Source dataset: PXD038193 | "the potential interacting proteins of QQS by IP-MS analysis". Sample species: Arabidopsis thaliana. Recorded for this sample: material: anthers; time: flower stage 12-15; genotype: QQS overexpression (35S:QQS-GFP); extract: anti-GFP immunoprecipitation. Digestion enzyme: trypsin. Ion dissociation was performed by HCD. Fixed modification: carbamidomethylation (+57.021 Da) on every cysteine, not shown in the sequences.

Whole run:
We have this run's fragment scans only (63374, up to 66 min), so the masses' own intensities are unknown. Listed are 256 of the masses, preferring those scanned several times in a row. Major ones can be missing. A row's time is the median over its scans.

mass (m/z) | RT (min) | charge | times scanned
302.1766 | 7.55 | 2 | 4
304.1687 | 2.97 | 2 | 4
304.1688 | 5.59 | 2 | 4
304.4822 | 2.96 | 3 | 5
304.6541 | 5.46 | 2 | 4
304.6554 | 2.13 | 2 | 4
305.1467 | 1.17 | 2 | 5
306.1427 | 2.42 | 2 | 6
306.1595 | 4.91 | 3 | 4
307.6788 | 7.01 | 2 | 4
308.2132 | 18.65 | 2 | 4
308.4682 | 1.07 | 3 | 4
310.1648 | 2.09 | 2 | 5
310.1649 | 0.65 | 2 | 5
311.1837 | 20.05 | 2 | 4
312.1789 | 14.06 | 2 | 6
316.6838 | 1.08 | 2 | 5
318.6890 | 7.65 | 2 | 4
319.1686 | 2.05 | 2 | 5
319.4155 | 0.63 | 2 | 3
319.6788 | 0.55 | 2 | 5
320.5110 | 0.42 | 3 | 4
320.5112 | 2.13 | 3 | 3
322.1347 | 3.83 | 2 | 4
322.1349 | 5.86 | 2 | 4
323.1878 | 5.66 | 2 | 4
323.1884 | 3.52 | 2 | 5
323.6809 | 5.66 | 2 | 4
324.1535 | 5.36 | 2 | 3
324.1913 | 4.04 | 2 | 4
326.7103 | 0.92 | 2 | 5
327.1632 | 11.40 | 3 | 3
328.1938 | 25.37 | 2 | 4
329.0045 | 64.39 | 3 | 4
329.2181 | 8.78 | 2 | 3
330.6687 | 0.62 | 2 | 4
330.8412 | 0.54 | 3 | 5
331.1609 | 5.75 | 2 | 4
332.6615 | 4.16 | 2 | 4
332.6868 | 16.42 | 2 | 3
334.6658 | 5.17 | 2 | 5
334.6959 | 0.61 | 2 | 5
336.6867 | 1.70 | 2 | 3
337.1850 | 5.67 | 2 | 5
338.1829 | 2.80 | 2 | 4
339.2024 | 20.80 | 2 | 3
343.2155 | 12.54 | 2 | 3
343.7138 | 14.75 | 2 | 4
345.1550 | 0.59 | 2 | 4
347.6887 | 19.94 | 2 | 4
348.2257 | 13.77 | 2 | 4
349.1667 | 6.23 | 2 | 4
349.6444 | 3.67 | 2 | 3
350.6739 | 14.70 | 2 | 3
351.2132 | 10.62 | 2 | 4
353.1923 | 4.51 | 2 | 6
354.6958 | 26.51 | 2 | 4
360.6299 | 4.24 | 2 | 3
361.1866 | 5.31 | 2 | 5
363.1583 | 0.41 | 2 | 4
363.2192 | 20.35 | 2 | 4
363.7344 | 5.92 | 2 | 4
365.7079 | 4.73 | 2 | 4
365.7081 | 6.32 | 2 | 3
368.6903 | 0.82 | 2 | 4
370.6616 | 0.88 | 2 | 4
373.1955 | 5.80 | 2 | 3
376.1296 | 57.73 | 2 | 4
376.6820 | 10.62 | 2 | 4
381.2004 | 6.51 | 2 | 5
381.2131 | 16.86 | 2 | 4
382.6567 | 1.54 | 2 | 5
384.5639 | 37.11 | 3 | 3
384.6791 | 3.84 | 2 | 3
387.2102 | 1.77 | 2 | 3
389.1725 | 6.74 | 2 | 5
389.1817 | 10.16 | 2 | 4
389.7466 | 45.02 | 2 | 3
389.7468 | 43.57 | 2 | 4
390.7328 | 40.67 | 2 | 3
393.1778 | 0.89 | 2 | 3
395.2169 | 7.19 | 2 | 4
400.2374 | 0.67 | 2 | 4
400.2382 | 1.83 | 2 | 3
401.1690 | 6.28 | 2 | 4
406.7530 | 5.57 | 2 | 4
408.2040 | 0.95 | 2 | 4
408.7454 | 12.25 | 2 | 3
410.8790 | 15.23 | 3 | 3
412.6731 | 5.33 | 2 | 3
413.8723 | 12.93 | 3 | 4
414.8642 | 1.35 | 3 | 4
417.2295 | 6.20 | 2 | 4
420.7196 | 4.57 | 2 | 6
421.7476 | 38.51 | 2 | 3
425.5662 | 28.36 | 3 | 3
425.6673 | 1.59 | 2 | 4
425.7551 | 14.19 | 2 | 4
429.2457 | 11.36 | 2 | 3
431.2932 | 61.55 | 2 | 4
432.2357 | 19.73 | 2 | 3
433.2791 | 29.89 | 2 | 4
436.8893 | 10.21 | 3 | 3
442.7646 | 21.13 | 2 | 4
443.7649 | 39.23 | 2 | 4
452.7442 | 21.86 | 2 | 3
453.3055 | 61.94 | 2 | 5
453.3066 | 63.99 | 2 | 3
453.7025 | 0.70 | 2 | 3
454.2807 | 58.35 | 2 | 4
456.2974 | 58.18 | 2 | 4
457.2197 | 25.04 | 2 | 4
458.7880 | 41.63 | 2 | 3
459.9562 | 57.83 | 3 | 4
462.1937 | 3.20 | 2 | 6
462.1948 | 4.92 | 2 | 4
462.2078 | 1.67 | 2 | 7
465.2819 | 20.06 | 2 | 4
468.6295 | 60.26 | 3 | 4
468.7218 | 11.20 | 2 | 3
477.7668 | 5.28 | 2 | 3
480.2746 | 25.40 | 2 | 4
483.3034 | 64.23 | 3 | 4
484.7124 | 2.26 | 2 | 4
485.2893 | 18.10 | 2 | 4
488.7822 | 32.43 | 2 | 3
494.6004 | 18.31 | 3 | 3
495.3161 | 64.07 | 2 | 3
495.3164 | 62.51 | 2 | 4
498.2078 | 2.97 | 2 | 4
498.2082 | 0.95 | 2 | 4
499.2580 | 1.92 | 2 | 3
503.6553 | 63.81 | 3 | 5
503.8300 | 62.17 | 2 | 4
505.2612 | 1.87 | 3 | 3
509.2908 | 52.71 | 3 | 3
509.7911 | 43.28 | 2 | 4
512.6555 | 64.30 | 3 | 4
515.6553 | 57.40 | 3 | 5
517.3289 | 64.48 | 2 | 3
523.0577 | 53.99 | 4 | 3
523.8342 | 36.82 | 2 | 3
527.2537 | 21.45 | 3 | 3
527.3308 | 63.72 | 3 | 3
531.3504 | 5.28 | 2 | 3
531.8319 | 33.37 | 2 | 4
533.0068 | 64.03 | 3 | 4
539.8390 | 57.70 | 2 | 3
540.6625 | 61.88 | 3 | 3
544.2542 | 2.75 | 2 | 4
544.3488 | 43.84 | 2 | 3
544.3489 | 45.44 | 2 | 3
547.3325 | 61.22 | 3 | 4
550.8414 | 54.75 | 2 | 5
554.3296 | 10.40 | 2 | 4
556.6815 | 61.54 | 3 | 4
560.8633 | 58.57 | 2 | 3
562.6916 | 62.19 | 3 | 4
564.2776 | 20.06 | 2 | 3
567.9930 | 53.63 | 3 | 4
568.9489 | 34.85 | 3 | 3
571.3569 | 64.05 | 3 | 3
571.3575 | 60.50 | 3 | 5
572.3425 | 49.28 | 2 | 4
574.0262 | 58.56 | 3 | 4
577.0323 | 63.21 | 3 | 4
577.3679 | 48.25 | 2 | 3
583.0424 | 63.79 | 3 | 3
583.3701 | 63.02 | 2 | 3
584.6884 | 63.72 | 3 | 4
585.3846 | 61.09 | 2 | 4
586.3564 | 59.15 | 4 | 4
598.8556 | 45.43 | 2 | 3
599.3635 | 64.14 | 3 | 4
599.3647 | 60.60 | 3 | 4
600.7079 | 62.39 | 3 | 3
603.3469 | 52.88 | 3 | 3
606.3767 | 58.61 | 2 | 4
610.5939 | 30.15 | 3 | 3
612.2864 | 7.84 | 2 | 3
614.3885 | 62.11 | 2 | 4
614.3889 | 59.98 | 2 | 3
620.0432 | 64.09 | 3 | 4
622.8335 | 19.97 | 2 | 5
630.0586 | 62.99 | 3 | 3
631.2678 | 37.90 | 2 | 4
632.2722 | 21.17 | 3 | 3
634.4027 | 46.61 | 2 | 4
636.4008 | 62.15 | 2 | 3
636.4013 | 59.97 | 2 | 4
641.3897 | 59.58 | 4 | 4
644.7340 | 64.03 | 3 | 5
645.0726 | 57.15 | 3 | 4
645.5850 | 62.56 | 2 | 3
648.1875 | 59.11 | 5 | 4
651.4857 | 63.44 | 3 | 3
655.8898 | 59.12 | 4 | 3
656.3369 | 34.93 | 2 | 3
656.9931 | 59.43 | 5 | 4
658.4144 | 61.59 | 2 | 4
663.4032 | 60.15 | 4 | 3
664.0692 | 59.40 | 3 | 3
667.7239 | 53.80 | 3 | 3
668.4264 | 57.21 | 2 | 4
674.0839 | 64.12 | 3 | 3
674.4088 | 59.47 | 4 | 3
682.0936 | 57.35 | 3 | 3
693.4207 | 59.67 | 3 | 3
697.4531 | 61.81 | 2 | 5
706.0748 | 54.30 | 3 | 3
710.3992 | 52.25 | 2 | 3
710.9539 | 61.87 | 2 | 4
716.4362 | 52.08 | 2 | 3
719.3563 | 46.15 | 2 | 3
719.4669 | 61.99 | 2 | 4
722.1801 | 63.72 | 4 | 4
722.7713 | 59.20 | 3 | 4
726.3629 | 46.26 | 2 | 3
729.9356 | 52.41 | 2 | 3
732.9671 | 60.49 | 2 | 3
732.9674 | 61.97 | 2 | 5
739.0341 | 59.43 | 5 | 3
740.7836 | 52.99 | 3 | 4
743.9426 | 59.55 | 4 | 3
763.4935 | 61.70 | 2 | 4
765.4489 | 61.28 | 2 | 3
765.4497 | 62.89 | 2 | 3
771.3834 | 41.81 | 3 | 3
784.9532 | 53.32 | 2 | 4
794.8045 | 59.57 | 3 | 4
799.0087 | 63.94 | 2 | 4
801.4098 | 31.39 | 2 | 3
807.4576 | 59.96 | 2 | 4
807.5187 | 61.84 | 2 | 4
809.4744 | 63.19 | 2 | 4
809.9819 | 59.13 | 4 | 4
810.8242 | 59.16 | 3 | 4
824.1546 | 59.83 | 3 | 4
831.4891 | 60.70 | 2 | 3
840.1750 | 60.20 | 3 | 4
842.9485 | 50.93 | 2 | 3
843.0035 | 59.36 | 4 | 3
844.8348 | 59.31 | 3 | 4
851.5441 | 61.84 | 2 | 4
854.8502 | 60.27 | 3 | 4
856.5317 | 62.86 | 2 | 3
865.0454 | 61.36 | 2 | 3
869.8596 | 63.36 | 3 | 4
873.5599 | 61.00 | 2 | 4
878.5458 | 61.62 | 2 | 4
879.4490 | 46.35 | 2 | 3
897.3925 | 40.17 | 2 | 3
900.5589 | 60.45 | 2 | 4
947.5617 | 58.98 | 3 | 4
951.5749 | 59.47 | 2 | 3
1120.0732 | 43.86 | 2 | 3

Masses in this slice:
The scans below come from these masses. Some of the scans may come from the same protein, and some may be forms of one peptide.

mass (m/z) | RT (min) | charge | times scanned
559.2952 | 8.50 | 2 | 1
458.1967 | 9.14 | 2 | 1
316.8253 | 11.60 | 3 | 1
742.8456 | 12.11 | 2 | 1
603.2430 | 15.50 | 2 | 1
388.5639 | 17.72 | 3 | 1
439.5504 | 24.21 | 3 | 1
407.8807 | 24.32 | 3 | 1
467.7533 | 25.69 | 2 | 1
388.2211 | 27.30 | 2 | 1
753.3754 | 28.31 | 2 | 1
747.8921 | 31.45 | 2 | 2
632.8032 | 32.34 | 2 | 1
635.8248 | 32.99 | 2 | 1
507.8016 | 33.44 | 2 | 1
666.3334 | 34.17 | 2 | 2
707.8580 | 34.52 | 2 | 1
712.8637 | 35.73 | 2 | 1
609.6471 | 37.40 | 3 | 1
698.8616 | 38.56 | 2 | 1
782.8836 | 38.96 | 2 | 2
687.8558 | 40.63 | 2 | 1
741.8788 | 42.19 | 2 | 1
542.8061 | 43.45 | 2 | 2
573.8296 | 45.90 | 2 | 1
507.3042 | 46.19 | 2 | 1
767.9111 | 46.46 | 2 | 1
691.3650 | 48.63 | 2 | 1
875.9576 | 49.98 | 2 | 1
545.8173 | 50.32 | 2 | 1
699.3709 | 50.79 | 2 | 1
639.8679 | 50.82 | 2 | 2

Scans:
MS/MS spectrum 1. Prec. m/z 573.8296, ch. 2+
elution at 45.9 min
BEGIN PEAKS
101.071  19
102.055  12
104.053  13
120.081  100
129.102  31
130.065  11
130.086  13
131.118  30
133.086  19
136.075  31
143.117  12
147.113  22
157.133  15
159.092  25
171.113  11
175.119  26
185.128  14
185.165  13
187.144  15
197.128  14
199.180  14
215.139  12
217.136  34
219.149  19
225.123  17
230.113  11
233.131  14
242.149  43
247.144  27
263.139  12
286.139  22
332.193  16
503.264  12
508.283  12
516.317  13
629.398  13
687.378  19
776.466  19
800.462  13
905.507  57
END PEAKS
Peptide candidates:
1) LQEFIELVR - 0.99
From: Protein MAEA homolog (MAEA, Q9M2V9)
Explained peaks:
ion	m/z
y1	175.119
y4	516.317
y5	629.398
y6	776.466
y7	905.507
b2	242.149
y8-H2O++	508.283
b2-NH3	225.123
immonium Q	101.071
immonium E	102.055
immonium F	120.081

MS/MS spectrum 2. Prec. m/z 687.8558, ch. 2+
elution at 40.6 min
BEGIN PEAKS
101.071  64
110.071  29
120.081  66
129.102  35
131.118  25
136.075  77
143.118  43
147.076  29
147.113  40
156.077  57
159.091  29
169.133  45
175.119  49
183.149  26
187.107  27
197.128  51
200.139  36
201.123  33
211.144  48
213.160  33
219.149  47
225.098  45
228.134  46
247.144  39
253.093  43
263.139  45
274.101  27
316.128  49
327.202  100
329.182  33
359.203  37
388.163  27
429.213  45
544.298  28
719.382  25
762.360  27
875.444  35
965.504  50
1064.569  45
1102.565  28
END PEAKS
Peptide candidates:
1) GLQEDLNFVSPR - 0.90
From: Protein NAP1 (NAP1, Q5S2C4)
Explained peaks:
ion	m/z
y1	175.119
y3	359.203
y6	719.382
a2	143.118
immonium Q	101.071
immonium F	120.081

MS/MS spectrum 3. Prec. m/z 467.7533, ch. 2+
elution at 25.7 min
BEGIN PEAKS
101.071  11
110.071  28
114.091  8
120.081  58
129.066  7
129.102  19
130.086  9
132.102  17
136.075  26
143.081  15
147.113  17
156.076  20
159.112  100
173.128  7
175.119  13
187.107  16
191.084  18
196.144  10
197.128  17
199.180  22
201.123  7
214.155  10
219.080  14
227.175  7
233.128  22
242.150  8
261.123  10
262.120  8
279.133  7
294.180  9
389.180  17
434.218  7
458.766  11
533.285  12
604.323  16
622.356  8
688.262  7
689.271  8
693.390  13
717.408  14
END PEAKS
Peptide candidates:
1) FNVQELGK - 0.90
From: Lon protease homolog 2, peroxisomal (LON2, O64948)
Explained peaks:
ion	m/z
y1	147.113
b2	262.120
y1-H2O	129.102
y1-NH3	130.086
y2-NH3	187.107
immonium Q	101.071
immonium F	120.081

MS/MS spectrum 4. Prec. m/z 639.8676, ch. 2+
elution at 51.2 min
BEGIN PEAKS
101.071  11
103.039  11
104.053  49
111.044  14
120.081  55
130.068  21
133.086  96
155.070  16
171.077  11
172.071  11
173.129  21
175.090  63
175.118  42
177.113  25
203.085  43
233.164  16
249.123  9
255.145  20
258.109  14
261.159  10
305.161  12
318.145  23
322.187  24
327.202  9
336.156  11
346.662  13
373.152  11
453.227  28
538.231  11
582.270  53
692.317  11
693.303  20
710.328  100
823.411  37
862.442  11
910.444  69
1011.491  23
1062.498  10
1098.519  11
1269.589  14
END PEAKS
Peptide candidates: none found
A peptide near this m/z would explain some peaks: MASTFIGNSTSIQEMFR, charge 3, m/z 640.64; its peaks: y1 175.118, b2 203.085, y2 322.187, y3 453.227, b5 538.231, y4 582.270, y5 710.328, y6 823.411, y7 910.444, y8 1011.491, y9 1098.519, y11 1269.589

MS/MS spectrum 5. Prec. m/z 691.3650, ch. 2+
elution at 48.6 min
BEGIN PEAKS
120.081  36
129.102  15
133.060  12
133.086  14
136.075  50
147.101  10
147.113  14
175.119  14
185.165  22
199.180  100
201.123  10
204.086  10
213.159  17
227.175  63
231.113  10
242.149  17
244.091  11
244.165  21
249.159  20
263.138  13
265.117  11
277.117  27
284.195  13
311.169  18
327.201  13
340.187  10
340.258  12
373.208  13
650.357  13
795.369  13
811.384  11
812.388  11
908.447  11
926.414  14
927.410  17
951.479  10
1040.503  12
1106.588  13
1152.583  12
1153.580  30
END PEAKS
Peptide candidates:
1) VLNFLVYCPEK - 0.99
From: hypothetical protein (AT9943_LOCUS15640, A0A7G2F313)
Explained peaks:
ion	m/z
y1	147.113
y3	373.208
y6	795.369
y7	908.447
b2	213.159
b3	327.201
y1-H2O	129.102
a2	185.165
immonium F	120.081
immonium Y	136.075

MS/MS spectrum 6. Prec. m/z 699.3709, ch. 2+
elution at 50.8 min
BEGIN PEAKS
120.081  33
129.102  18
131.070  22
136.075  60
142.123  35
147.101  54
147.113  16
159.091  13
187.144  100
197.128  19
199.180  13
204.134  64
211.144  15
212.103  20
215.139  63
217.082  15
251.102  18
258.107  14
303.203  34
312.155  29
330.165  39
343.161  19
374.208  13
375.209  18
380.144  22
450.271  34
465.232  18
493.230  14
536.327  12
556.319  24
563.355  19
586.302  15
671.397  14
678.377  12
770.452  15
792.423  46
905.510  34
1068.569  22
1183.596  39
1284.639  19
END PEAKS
Peptide candidates:
1) ITDYLNDLFVGK - 0.99
From: Vacuolar fusion protein CCZ1 homolog B (CCZ1B, C0Z274)
Explained peaks:
ion	m/z
y1	147.113
y2	204.134
y3	303.203
y4	450.271
y5	563.355
y6	678.377
y7	792.423
y8	905.510
y9	1068.569
y10	1183.596
y11	1284.639
b2	215.139
b3	330.165
b4	493.230
y1-H2O	129.102
b2-H2O	197.128
b3-H2O	312.155
a2	187.144
a4	465.232
internal TD	217.082
internal LND	343.161
internal TDY	380.144
immonium F	120.081
immonium Y	136.075

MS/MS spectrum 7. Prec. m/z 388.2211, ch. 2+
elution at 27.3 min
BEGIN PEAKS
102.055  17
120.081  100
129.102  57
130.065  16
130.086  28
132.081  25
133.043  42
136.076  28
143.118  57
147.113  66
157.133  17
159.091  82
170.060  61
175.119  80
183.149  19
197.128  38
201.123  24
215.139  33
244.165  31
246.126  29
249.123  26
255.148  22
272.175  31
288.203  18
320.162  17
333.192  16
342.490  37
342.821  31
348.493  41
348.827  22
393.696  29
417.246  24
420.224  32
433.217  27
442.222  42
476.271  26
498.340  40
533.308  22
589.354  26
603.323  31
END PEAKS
Peptide candidates: no confident match

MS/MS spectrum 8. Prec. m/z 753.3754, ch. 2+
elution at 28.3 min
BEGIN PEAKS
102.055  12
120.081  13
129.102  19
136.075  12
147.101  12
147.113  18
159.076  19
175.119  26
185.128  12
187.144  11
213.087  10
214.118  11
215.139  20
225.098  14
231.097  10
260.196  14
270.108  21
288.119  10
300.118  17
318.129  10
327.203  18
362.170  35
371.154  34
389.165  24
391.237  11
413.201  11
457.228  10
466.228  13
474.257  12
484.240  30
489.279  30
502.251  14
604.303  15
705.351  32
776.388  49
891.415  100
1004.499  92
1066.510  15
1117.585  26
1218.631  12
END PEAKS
Peptide candidates:
1) ASETLLDATDSVQR - 0.99
From: Vacuolar fusion protein CCZ1 homolog B (CCZ1B, C0Z274)
Explained peaks:
ion	m/z
y1	175.119
y4	489.279
y5	604.303
y6	705.351
y7	776.388
y8	891.415
y9	1004.499
y10	1117.585
y11	1218.631
b2	159.076
b3	288.119
b4	389.165
b5	502.251
b3-H2O	270.108
b4-H2O	371.154
b5-H2O	484.240
a5	474.257
internal TL-CO	187.144
internal ET-H2O	213.087
internal TL	215.139
internal ET	231.097
internal SET-H2O	300.118
internal SET	318.129
immonium E	102.055

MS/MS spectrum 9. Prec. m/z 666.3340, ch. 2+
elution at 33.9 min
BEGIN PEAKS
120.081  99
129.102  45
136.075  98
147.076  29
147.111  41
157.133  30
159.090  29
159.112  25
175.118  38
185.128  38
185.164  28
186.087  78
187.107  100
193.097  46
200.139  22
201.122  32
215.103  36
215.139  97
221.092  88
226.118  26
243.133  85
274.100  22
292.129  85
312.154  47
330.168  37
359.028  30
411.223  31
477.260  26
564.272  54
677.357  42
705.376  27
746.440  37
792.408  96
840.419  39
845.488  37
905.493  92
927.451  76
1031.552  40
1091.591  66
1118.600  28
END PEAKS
Peptide candidates:
1) GYALSYLSSSAGR - 0.99
From: Protein NAP1 (NAP1, Q5S2C4)
Explained peaks:
ion	m/z
y1	175.118
y6	564.272
y7	677.357
y8	840.419
y9	927.451
b2	221.092
b3	292.129
a2	193.097
immonium Y	136.075

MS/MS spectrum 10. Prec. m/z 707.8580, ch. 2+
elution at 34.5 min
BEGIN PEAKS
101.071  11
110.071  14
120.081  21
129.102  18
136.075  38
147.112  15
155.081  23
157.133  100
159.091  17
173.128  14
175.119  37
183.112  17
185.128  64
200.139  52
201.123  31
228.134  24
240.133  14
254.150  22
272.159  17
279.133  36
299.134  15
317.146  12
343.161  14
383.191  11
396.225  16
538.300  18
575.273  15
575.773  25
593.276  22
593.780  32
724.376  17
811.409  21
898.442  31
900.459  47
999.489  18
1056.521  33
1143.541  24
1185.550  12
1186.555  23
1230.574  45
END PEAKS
Peptide candidates:
1) ALSSGTSSWSYLR - 0.90
From: Vacuolar fusion protein CCZ1 homolog B (CCZ1B, C0Z274)
Explained peaks:
ion	m/z
y1	175.119
y4	538.300
y5	724.376
y6	811.409
y7	898.442
y8	999.489
y10	1143.541
y11	1230.574
b2	185.128
b3	272.159
b3-H2O	254.150
a2	157.133
internal LS-CO	173.128
internal LS-H2O	183.112
internal LS	201.123
immonium Y	136.075
immonium W	159.091

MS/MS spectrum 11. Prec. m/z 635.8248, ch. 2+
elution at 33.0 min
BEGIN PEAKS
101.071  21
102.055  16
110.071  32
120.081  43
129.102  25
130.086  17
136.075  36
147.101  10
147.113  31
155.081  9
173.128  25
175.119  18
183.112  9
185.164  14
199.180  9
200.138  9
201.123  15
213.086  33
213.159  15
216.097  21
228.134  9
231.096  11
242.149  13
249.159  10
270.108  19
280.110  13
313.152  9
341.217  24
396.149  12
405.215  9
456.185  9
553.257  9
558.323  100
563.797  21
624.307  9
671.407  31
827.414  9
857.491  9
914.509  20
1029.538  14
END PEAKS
Peptide candidates:
1) SGPDGWIPNTVK - 0.99
From: Embryo-specific protein ATS3B (ATS3B, Q6NPM5)
Explained peaks:
ion	m/z
y1	147.113
y5	558.323
y6	671.407
y7	857.491
y8	914.509
y9	1029.538
y10++	563.797
y1-H2O	129.102
y1-NH3	130.086
b5-H2O	396.149
internal GPD	270.108
internal PNT	313.152
internal PDGW	456.185

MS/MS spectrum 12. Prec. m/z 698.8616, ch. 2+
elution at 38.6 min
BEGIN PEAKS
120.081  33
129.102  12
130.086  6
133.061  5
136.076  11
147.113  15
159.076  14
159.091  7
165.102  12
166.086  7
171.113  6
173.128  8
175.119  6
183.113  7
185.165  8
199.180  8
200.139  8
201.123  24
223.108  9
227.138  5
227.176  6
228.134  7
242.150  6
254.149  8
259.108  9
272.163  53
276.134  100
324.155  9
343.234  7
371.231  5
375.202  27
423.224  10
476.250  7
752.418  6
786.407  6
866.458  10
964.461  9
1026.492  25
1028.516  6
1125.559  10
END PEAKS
Peptide candidates:
1) TGLVCNYTELVK - 0.99
From: Protein MAEA homolog (MAEA, Q9M2V9)
Explained peaks:
ion	m/z
y1	147.113
y6	752.418
y7	866.458
y8	1026.492
y9	1125.559
b2	159.076
b3	272.163
b4	371.231
y1-H2O	129.102
y1-NH3	130.086
b3-H2O	254.149
a4	343.234
immonium Y	136.076

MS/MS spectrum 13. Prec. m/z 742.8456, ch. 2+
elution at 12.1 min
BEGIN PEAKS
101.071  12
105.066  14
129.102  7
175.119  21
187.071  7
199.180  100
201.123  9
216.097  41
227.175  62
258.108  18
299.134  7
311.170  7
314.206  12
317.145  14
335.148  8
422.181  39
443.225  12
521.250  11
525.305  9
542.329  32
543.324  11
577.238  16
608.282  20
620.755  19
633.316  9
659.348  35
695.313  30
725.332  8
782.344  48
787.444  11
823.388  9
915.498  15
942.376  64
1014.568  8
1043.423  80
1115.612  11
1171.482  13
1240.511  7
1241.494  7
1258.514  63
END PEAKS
Peptide candidates:
1) ILSQTCSSSVSCR - 0.99
From: hypothetical protein (AT9943_LOCUS15640, A0A7G2F313)
Explained peaks:
ion	m/z
y1	175.119
y2	335.148
y3	422.181
y4	521.250
y5	608.282
y6	695.313
y7	782.344
y8	942.376
y9	1043.423
y10	1171.482
y11	1258.514
b2	227.175
b3	314.206
y10-H2O++	577.238
y11-H2O	1240.511
y11-NH3	1241.494
y11-H2O++	620.755
b5-H2O	525.305
a2	199.180
internal LS	201.123
internal SQ	216.097
internal SQT-H2O	299.134
internal SQT	317.145
immonium Q	101.071
Probable co-eluting peptide: GEALTVQKPGTQTR, charge 2, m/z 743.40; its peaks: b2 187.071, b3 258.108, y6 659.348, y7 787.444, y8 915.498, y9 1014.568, y10 1115.612

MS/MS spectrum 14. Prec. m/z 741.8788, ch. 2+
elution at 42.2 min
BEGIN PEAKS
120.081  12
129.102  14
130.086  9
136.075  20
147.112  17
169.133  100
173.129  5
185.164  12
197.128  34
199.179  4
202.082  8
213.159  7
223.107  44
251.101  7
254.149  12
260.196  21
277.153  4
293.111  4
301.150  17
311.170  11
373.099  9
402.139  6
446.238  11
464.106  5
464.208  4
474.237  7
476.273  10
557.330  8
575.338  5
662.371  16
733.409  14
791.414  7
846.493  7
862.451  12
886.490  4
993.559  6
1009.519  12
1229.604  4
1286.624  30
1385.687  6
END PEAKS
Peptide candidates:
1) PVGGYFAESVTDLK - 0.99
From: Protein NAP1 (NAP1, Q5S2C4)
Explained peaks:
ion	m/z
y1	147.112
y2	260.196
y4	476.273
y5	575.338
y6	662.371
y7	791.414
y8	862.451
y9	1009.519
y11	1229.604
y12	1286.624
y13	1385.687
b2	197.128
b3	254.149
b4	311.170
b5	474.237
y1-H2O	129.102
y1-NH3	130.086
y5-H2O	557.330
a2	169.133
a5	446.238
immonium F	120.081
immonium Y	136.075

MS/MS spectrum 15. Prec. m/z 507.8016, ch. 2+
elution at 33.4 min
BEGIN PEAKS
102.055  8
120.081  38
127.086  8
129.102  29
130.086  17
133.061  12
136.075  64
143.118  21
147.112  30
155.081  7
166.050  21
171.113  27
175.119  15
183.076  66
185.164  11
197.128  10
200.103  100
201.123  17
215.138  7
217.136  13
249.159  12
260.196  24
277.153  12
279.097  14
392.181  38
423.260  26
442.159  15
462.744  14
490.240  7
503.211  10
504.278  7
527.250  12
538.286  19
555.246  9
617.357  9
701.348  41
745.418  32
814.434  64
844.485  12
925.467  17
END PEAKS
Peptide candidates:
1) VAVGALLSER - 0.90
From: Protein NPG1 (NPG1, Q8GZN1)
Explained peaks:
ion	m/z
y1	175.119
y4	504.278
y5	617.357
y7	745.418
y8	844.485
b2	171.113
a2	143.118
immonium E	102.055
Probable co-eluting peptide: AQLYDYLK, charge 2, m/z 507.27; its peaks: y1 147.112, b2 200.103, y2 260.196, y3 423.260, y4 538.286, y5 701.348, y6 814.434

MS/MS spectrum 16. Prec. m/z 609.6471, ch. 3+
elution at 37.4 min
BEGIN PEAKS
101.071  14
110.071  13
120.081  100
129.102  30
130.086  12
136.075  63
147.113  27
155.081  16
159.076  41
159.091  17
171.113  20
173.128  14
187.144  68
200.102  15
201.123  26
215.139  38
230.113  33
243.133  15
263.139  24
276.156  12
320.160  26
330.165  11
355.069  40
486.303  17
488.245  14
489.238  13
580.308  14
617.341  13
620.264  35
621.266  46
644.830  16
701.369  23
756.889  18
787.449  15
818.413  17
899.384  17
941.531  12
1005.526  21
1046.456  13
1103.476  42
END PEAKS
Peptide candidates:
1) STRPVGGYFAESVTDLK - 0.60
From: Protein NAP1 (NAP1, Q5S2C4), if the peptide is right
Explained peaks:
ion	m/z
y1	147.113
b8	818.413
y1-H2O	129.102
y1-NH3	130.086
internal TDL	330.165
immonium F	120.081
immonium Y	136.075

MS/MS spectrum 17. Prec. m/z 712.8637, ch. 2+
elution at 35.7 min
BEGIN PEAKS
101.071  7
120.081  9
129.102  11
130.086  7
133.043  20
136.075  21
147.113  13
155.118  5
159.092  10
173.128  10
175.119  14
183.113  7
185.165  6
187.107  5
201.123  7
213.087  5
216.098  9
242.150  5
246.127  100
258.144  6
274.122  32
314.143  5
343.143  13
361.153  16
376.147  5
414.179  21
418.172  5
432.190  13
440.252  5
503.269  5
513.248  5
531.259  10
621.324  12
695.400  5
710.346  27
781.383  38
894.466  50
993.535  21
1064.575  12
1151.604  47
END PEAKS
Peptide candidates:
1) CISAVIAGSEYVR - 0.99
From: Protein NAP1 (NAP1, Q5S2C4)
Explained peaks:
ion	m/z
y1	175.119
y6	710.346
y7	781.383
y8	894.466
y9	993.535
y10	1064.575
y11	1151.604
b2	274.122
b3	361.153
b4	432.190
b5	531.259
b3-H2O	343.143
b4-H2O	414.179
b5-H2O	513.248
a1	133.043
a2	246.127
internal IS-CO	173.128
internal IS-H2O	183.113
internal IS	201.123
internal AGS	216.098
internal IAG	242.150
internal SAV	258.144
immonium Y	136.075

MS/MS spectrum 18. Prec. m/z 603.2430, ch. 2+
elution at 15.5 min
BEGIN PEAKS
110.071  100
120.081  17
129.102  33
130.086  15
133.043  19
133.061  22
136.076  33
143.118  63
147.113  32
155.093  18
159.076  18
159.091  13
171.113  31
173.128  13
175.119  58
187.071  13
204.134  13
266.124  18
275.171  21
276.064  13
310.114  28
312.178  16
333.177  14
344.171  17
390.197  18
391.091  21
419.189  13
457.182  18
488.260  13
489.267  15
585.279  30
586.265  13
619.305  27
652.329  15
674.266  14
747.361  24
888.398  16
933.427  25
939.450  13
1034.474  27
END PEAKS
Peptide candidates:
1) CDDYYVDAGK - 0.99
From: hypothetical protein (AT9943_LOCUS15640, A0A7G2F313)
Explained peaks:
ion	m/z
y1	147.113
y2	204.134
y3	275.171
y4	390.197
y5	489.267
y6	652.329
b2	276.064
b3	391.091
y1-H2O	129.102
y1-NH3	130.086
a1	133.043
immonium Y	136.076
Probable co-eluting peptide: GITGEQSLEDR, charge 2, m/z 602.79; its peaks: b2 171.113, y1 175.119, y3 419.189, y5 619.305, y6 747.361, y8 933.427, y9 1034.474

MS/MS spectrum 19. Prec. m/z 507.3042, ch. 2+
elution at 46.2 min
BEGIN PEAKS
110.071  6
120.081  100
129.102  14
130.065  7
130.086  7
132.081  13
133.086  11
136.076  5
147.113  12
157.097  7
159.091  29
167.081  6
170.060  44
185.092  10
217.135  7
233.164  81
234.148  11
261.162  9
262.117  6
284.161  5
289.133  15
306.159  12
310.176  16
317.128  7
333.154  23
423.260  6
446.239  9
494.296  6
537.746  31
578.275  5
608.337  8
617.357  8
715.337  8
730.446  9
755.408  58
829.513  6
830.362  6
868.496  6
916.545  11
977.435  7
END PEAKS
Peptide candidates:
1) PSVLESLIR - 0.80
From: Protein NAP1 (NAP1, Q5S2C4), if the peptide is right
Explained peaks:
ion	m/z
y5	617.357
y6	730.446
y7	829.513
y8	916.545
b2	185.092
b3	284.161
b2-H2O	167.081
a2	157.097

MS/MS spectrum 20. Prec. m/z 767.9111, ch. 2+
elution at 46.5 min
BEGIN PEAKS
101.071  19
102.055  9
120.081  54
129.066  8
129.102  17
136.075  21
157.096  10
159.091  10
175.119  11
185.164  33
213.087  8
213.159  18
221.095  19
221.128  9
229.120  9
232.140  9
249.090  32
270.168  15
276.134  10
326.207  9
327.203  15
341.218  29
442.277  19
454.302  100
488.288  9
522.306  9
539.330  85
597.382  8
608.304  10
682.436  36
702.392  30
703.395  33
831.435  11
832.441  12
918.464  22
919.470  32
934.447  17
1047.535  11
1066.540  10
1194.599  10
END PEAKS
Peptide candidates:
1) LVQFIDSYDPPLK - 0.90
From: Protein NAP1 (NAP1, Q5S2C4)
Explained peaks:
ion	m/z
y4	454.302
y8	934.447
y9	1047.535
y10	1194.599
b2	213.159
b3	341.218
b4	488.288
y1-H2O	129.102
a2	185.164
immonium Q	101.071
immonium F	120.081
immonium Y	136.075

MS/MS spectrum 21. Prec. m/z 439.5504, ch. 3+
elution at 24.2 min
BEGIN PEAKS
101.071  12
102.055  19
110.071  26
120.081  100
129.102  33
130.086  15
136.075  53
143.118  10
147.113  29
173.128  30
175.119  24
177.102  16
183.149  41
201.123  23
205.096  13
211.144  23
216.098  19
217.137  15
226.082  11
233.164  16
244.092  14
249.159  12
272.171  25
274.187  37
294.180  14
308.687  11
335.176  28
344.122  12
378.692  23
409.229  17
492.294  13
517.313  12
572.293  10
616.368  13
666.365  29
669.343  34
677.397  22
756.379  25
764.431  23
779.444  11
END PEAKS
Peptide candidates:
1) NEGFLSPYHPR - 0.99
From: Protein NAP1 (NAP1, Q5S2C4)
Explained peaks:
ion	m/z
y1	175.119
y2	272.171
y3	409.229
y4	572.293
y5	669.343
y5++	335.176
y6	756.379
y6++	378.692
b2	244.092
b2-H2O	226.082
a2	216.098
internal LS-CO	173.128
internal GF-CO	177.102
internal LS	201.123
internal GF	205.096
immonium E	102.055
immonium H	110.071
immonium F	120.081
immonium Y	136.075

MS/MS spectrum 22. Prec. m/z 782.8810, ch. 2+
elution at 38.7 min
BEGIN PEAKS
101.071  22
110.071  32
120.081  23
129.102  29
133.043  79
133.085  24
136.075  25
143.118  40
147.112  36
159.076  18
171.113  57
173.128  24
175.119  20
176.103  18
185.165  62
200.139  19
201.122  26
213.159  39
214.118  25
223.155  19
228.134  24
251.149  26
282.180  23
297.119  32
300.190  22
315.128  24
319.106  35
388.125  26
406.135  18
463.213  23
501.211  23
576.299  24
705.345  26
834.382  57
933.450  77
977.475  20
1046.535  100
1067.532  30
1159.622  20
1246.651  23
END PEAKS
Peptide candidates:
1) TGCSILVEELNSDK - 0.99
From: hypothetical protein (AT9943_LOCUS15640, A0A7G2F313)
Explained peaks:
ion	m/z
y1	147.112
y4	463.213
y5	576.299
y6	705.345
y7	834.382
y8	933.450
y9	1046.535
y10	1159.622
y11	1246.651
b2	159.076
b3	319.106
b4	406.135
y1-H2O	129.102
b4-H2O	388.125
b5-H2O	501.211
immonium C(cam)	133.043

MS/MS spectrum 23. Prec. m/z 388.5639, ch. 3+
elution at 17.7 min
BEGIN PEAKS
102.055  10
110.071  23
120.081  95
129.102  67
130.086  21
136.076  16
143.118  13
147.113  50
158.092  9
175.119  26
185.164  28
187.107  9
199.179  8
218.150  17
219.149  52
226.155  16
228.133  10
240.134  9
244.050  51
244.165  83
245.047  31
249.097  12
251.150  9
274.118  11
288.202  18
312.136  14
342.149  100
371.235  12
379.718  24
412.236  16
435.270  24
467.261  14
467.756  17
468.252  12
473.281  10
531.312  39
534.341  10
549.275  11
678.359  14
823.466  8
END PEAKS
Peptide candidates:
1) IVQHLESIPK - 0.90
From: Protein NAP1 (NAP1, Q5S2C4)
Explained peaks:
ion	m/z
y1	147.113
y2	244.165
y7	823.466
y7++	412.236
y1-H2O	129.102
y1-NH3	130.086
y2-H2O	226.155
y8-H2O++	467.261
y8-NH3++	467.756
a2	185.164
immonium E	102.055
immonium H	110.071

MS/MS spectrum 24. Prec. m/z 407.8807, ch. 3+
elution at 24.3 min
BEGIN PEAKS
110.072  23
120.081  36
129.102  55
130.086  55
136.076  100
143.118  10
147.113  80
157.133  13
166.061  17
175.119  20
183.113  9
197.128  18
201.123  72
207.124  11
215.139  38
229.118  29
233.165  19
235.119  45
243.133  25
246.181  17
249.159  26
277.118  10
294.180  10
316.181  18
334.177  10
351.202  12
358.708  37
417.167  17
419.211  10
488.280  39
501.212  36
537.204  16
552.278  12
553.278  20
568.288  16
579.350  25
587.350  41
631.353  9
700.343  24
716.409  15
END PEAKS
Peptide candidates:
1) YLDTQIHGFK - 0.90
From: Kinesin-like protein KIN-14A (KIN14A, Q9LX99)
Explained peaks:
ion	m/z
y1	147.113
y2	294.180
y3	351.202
y1-H2O	129.102
y1-NH3	130.086
y3-NH3	334.177
a2	249.159
immonium H	110.072
immonium F	120.081
immonium Y	136.076

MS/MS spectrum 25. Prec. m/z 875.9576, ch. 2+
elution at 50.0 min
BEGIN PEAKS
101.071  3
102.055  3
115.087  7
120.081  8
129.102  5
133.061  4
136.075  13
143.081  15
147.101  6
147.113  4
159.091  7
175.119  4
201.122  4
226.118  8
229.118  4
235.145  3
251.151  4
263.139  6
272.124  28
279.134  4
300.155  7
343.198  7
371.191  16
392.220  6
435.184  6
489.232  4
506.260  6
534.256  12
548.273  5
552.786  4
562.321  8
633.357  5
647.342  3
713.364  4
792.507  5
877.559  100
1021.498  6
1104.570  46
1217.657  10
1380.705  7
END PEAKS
Peptide candidates:
1) AAEVYLPTCLAGLSTGK - 0.99
From: AAA-ATPase At1g43910 (At1g43910, Q9LP11)
Explained peaks:
ion	m/z
y1	147.113
y6	562.321
y7	633.357
y11	1104.570
y11++	552.786
y12	1217.657
y13	1380.705
b2	143.081
b3	272.124
b4	371.191
b5	534.256
b6	647.342
y1-H2O	129.102
a2	115.087
a4	343.198
a5	506.260
internal LS	201.122
internal EV	229.118
internal VY-CO	235.145
internal VY	263.139
internal AEV	300.155
immonium E	102.055
immonium Y	136.075

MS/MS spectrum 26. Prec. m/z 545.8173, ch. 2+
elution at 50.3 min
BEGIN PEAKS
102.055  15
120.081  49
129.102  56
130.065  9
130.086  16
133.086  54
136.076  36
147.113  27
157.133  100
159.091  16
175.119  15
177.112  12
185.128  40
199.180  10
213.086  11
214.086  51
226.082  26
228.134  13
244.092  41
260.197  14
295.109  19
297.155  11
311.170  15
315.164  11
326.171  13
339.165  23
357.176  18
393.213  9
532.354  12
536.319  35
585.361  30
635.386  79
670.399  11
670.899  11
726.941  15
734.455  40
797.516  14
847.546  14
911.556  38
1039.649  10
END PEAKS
Peptide candidates:
1) ENLVVTLFR - 0.99
From: Protein NAP1 (NAP1, Q5S2C4)
Explained peaks:
ion	m/z
y1	175.119
y4	536.319
y5	635.386
y6	734.455
y7	847.546
b2	244.092
b3	357.176
b2-H2O	226.082
b3-H2O	339.165
a1	102.055
immonium F	120.081

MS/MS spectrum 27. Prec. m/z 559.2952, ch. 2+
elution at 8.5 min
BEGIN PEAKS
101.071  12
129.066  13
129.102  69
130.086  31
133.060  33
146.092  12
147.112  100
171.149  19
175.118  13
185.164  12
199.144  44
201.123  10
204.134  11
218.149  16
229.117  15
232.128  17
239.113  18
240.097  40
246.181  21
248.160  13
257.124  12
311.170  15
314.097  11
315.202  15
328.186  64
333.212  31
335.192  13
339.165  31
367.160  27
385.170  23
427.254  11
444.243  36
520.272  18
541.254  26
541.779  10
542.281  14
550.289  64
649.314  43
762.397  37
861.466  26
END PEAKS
Peptide candidates:
1) QQVIENASTK - 0.99
From: Vacuolar fusion protein CCZ1 homolog B (CCZ1B, C0Z274)
Explained peaks:
ion	m/z
y1	147.112
y2	248.160
y3	335.192
y5	520.272
y6	649.314
y7	762.397
y8	861.466
b2	257.124
y1-H2O	129.102
y1-NH3	130.086
b2-H2O	239.113
b2-NH3	240.097
b3-NH3	339.165
a1	101.071
p-H2O++	550.289

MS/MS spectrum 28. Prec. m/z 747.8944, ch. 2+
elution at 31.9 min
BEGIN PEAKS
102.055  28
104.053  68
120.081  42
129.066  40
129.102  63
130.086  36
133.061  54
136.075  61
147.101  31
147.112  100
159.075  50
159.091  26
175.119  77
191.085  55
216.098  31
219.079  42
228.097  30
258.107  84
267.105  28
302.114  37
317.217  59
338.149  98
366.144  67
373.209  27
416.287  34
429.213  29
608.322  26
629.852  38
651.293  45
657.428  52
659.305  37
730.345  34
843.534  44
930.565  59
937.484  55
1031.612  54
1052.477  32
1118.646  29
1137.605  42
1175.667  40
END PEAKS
Peptide candidates:
1) MSTGSTSSVLQVAVK - 0.99
From: Beta-adaptin-like protein C (BETAC-AD, O81742)
Explained peaks:
ion	m/z
y1	147.112
y3	317.217
y4	416.287
y6	657.428
y8	843.534
y9	930.565
y10	1031.612
y11	1118.646
y12	1175.667
b2	219.079
y1-H2O	129.102
y1-NH3	130.086
y13-H2O++	629.852
b3-H2O	302.114
a2	191.085
immonium M	104.053

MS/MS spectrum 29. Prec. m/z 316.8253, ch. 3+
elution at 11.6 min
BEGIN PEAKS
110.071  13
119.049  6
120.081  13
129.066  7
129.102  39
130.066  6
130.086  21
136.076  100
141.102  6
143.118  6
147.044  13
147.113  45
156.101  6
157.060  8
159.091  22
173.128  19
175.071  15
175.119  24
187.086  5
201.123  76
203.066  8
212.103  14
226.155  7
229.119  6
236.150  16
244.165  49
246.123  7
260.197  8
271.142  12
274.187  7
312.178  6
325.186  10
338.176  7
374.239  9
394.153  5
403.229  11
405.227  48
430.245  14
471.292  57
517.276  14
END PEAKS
Peptide candidates:
1) LCWDNLK - 0.65
2) ICHIYDK - 0.05
Different peptides fit this precursor.
Explained peaks for the leading candidate:
ion	m/z
y1	147.113
y2	260.197
y3	374.239
y5++	338.176
y1-H2O	129.102
y1-NH3	130.086
a2	246.123
immonium W	159.091

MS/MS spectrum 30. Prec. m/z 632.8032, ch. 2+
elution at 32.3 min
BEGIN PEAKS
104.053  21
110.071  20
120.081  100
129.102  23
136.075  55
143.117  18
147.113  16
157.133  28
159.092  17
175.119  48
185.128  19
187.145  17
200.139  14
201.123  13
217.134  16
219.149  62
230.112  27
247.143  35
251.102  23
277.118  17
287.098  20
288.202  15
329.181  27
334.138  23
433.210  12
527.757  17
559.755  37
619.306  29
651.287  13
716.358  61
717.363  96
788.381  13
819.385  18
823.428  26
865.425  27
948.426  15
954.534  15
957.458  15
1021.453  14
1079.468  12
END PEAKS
Peptide candidates:
1) GDNITLMMNAGK - 0.90
From: Diacylglycerol kinase (AT9943_LOCUS17115, A0A7G2F795)
Explained peaks:
ion	m/z
y1	147.113
y8	865.425
b3	287.098
y1-H2O	129.102
immonium M	104.053

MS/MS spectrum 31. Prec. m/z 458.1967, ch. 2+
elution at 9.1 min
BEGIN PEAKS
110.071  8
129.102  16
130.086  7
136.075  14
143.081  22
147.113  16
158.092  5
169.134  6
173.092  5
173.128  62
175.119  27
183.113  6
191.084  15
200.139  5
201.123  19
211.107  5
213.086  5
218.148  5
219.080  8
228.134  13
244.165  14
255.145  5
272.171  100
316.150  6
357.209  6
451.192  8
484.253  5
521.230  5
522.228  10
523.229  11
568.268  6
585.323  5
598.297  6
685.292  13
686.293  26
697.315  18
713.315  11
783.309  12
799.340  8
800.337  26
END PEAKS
Peptide candidates:
1) SMEETYR - 0.90
From: Starch synthase 1, chloroplastic/amyloplastic (SS1, Q9FNF2)
Explained peaks:
ion	m/z
y1	175.119
y4	568.268
y5	697.315
b2	219.080
y1-NH3	158.092
a2	191.084
immonium Y	136.075

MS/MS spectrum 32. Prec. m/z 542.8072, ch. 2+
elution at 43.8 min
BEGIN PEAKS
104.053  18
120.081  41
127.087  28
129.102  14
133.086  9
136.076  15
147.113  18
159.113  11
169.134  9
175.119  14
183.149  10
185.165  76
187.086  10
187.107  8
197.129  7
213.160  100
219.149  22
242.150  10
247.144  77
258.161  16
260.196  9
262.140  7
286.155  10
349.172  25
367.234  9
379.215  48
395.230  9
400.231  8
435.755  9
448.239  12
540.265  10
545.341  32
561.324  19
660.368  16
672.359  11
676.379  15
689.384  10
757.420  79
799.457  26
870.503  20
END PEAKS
Peptide candidates:
1) VWPVEVDLK - 0.90
From: hypothetical protein (At2g36835, A0A178VTC0)
Explained peaks:
ion	m/z
y1	147.113
y2	260.196
y7	799.457
y7++	400.231
b2	286.155
y1-H2O	129.102
a2	258.161

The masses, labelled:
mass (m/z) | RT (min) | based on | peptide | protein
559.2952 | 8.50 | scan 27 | QQVIENASTK | CCZ1B
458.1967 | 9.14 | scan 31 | SMEETYR | SS1
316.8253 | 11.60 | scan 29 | LCWDNLK (uncertain) | -
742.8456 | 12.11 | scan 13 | ILSQTCSSSVSCR | hypothetical protein (A0A7G2F313)
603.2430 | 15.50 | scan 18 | CDDYYVDAGK | hypothetical protein (A0A7G2F313)
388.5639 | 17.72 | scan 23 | IVQHLESIPK | NAP1
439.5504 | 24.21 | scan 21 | NEGFLSPYHPR | NAP1
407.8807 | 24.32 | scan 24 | YLDTQIHGFK | KIN14A
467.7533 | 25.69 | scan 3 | FNVQELGK | LON2
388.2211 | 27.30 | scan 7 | not assigned | -
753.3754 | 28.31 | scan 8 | ASETLLDATDSVQR | CCZ1B
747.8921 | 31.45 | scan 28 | MSTGSTSSVLQVAVK | BETAC-AD
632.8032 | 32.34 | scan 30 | GDNITLMMNAGK | Diacylglycerol kinase (A0A7G2F795)
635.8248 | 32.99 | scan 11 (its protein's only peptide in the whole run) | SGPDGWIPNTVK | ATS3B (rests on one peptide)
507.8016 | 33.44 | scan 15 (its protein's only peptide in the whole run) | VAVGALLSER | NPG1 (rests on one peptide)
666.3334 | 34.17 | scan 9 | GYALSYLSSSAGR | NAP1
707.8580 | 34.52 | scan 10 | ALSSGTSSWSYLR | CCZ1B
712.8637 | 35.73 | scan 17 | CISAVIAGSEYVR | NAP1
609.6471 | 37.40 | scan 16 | STRPVGGYFAESVTDLK (uncertain) | NAP1, if the peptide is right
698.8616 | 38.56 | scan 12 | TGLVCNYTELVK | MAEA
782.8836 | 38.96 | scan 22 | TGCSILVEELNSDK | hypothetical protein (A0A7G2F313)
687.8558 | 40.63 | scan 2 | GLQEDLNFVSPR | NAP1
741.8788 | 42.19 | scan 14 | PVGGYFAESVTDLK | NAP1
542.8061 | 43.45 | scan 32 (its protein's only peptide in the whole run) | VWPVEVDLK | hypothetical protein (A0A178VTC0) (rests on one peptide)
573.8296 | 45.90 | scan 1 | LQEFIELVR | MAEA
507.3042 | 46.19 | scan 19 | PSVLESLIR (uncertain) | NAP1, if the peptide is right
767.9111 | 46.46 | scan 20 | LVQFIDSYDPPLK | NAP1
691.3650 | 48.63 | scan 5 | VLNFLVYCPEK | hypothetical protein (A0A7G2F313)
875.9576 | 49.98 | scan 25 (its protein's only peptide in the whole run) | AAEVYLPTCLAGLSTGK | At1g43910 (rests on one peptide)
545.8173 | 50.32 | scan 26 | ENLVVTLFR | NAP1
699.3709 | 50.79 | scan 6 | ITDYLNDLFVGK | CCZ1B
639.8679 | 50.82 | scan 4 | not assigned | -

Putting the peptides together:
- Scans 1 and 12: 2 peptides of Protein MAEA homolog (MAEA, Q9M2V9). These scans cover residues 222-230 and 403-414 of its 418 residues.
- Scans 2, 9, 14, 17, 20, 21, 23 and 26: 8 peptides of Protein NAP1 (NAP1, Q5S2C4). These scans cover residues 242-266, 289-299, 352-360, 550-562, 588-597, 968-981 and 1179-1191 of its 1425 residues. Scans 16 and 19 may belong here too.
- Scans 5, 13, 18 and 22: 4 peptides of hypothetical protein (AT9943_LOCUS15640, A0A7G2F313). These scans cover residues 265-278, 282-292, 334-343 and 629-641 of its 1003 residues.
- Scans 6, 8, 10 and 27: 4 peptides of Vacuolar fusion protein CCZ1 homolog B (CCZ1B, C0Z274). These scans cover residues 148-159, 240-252, 359-368 and 471-484 of its 497 residues.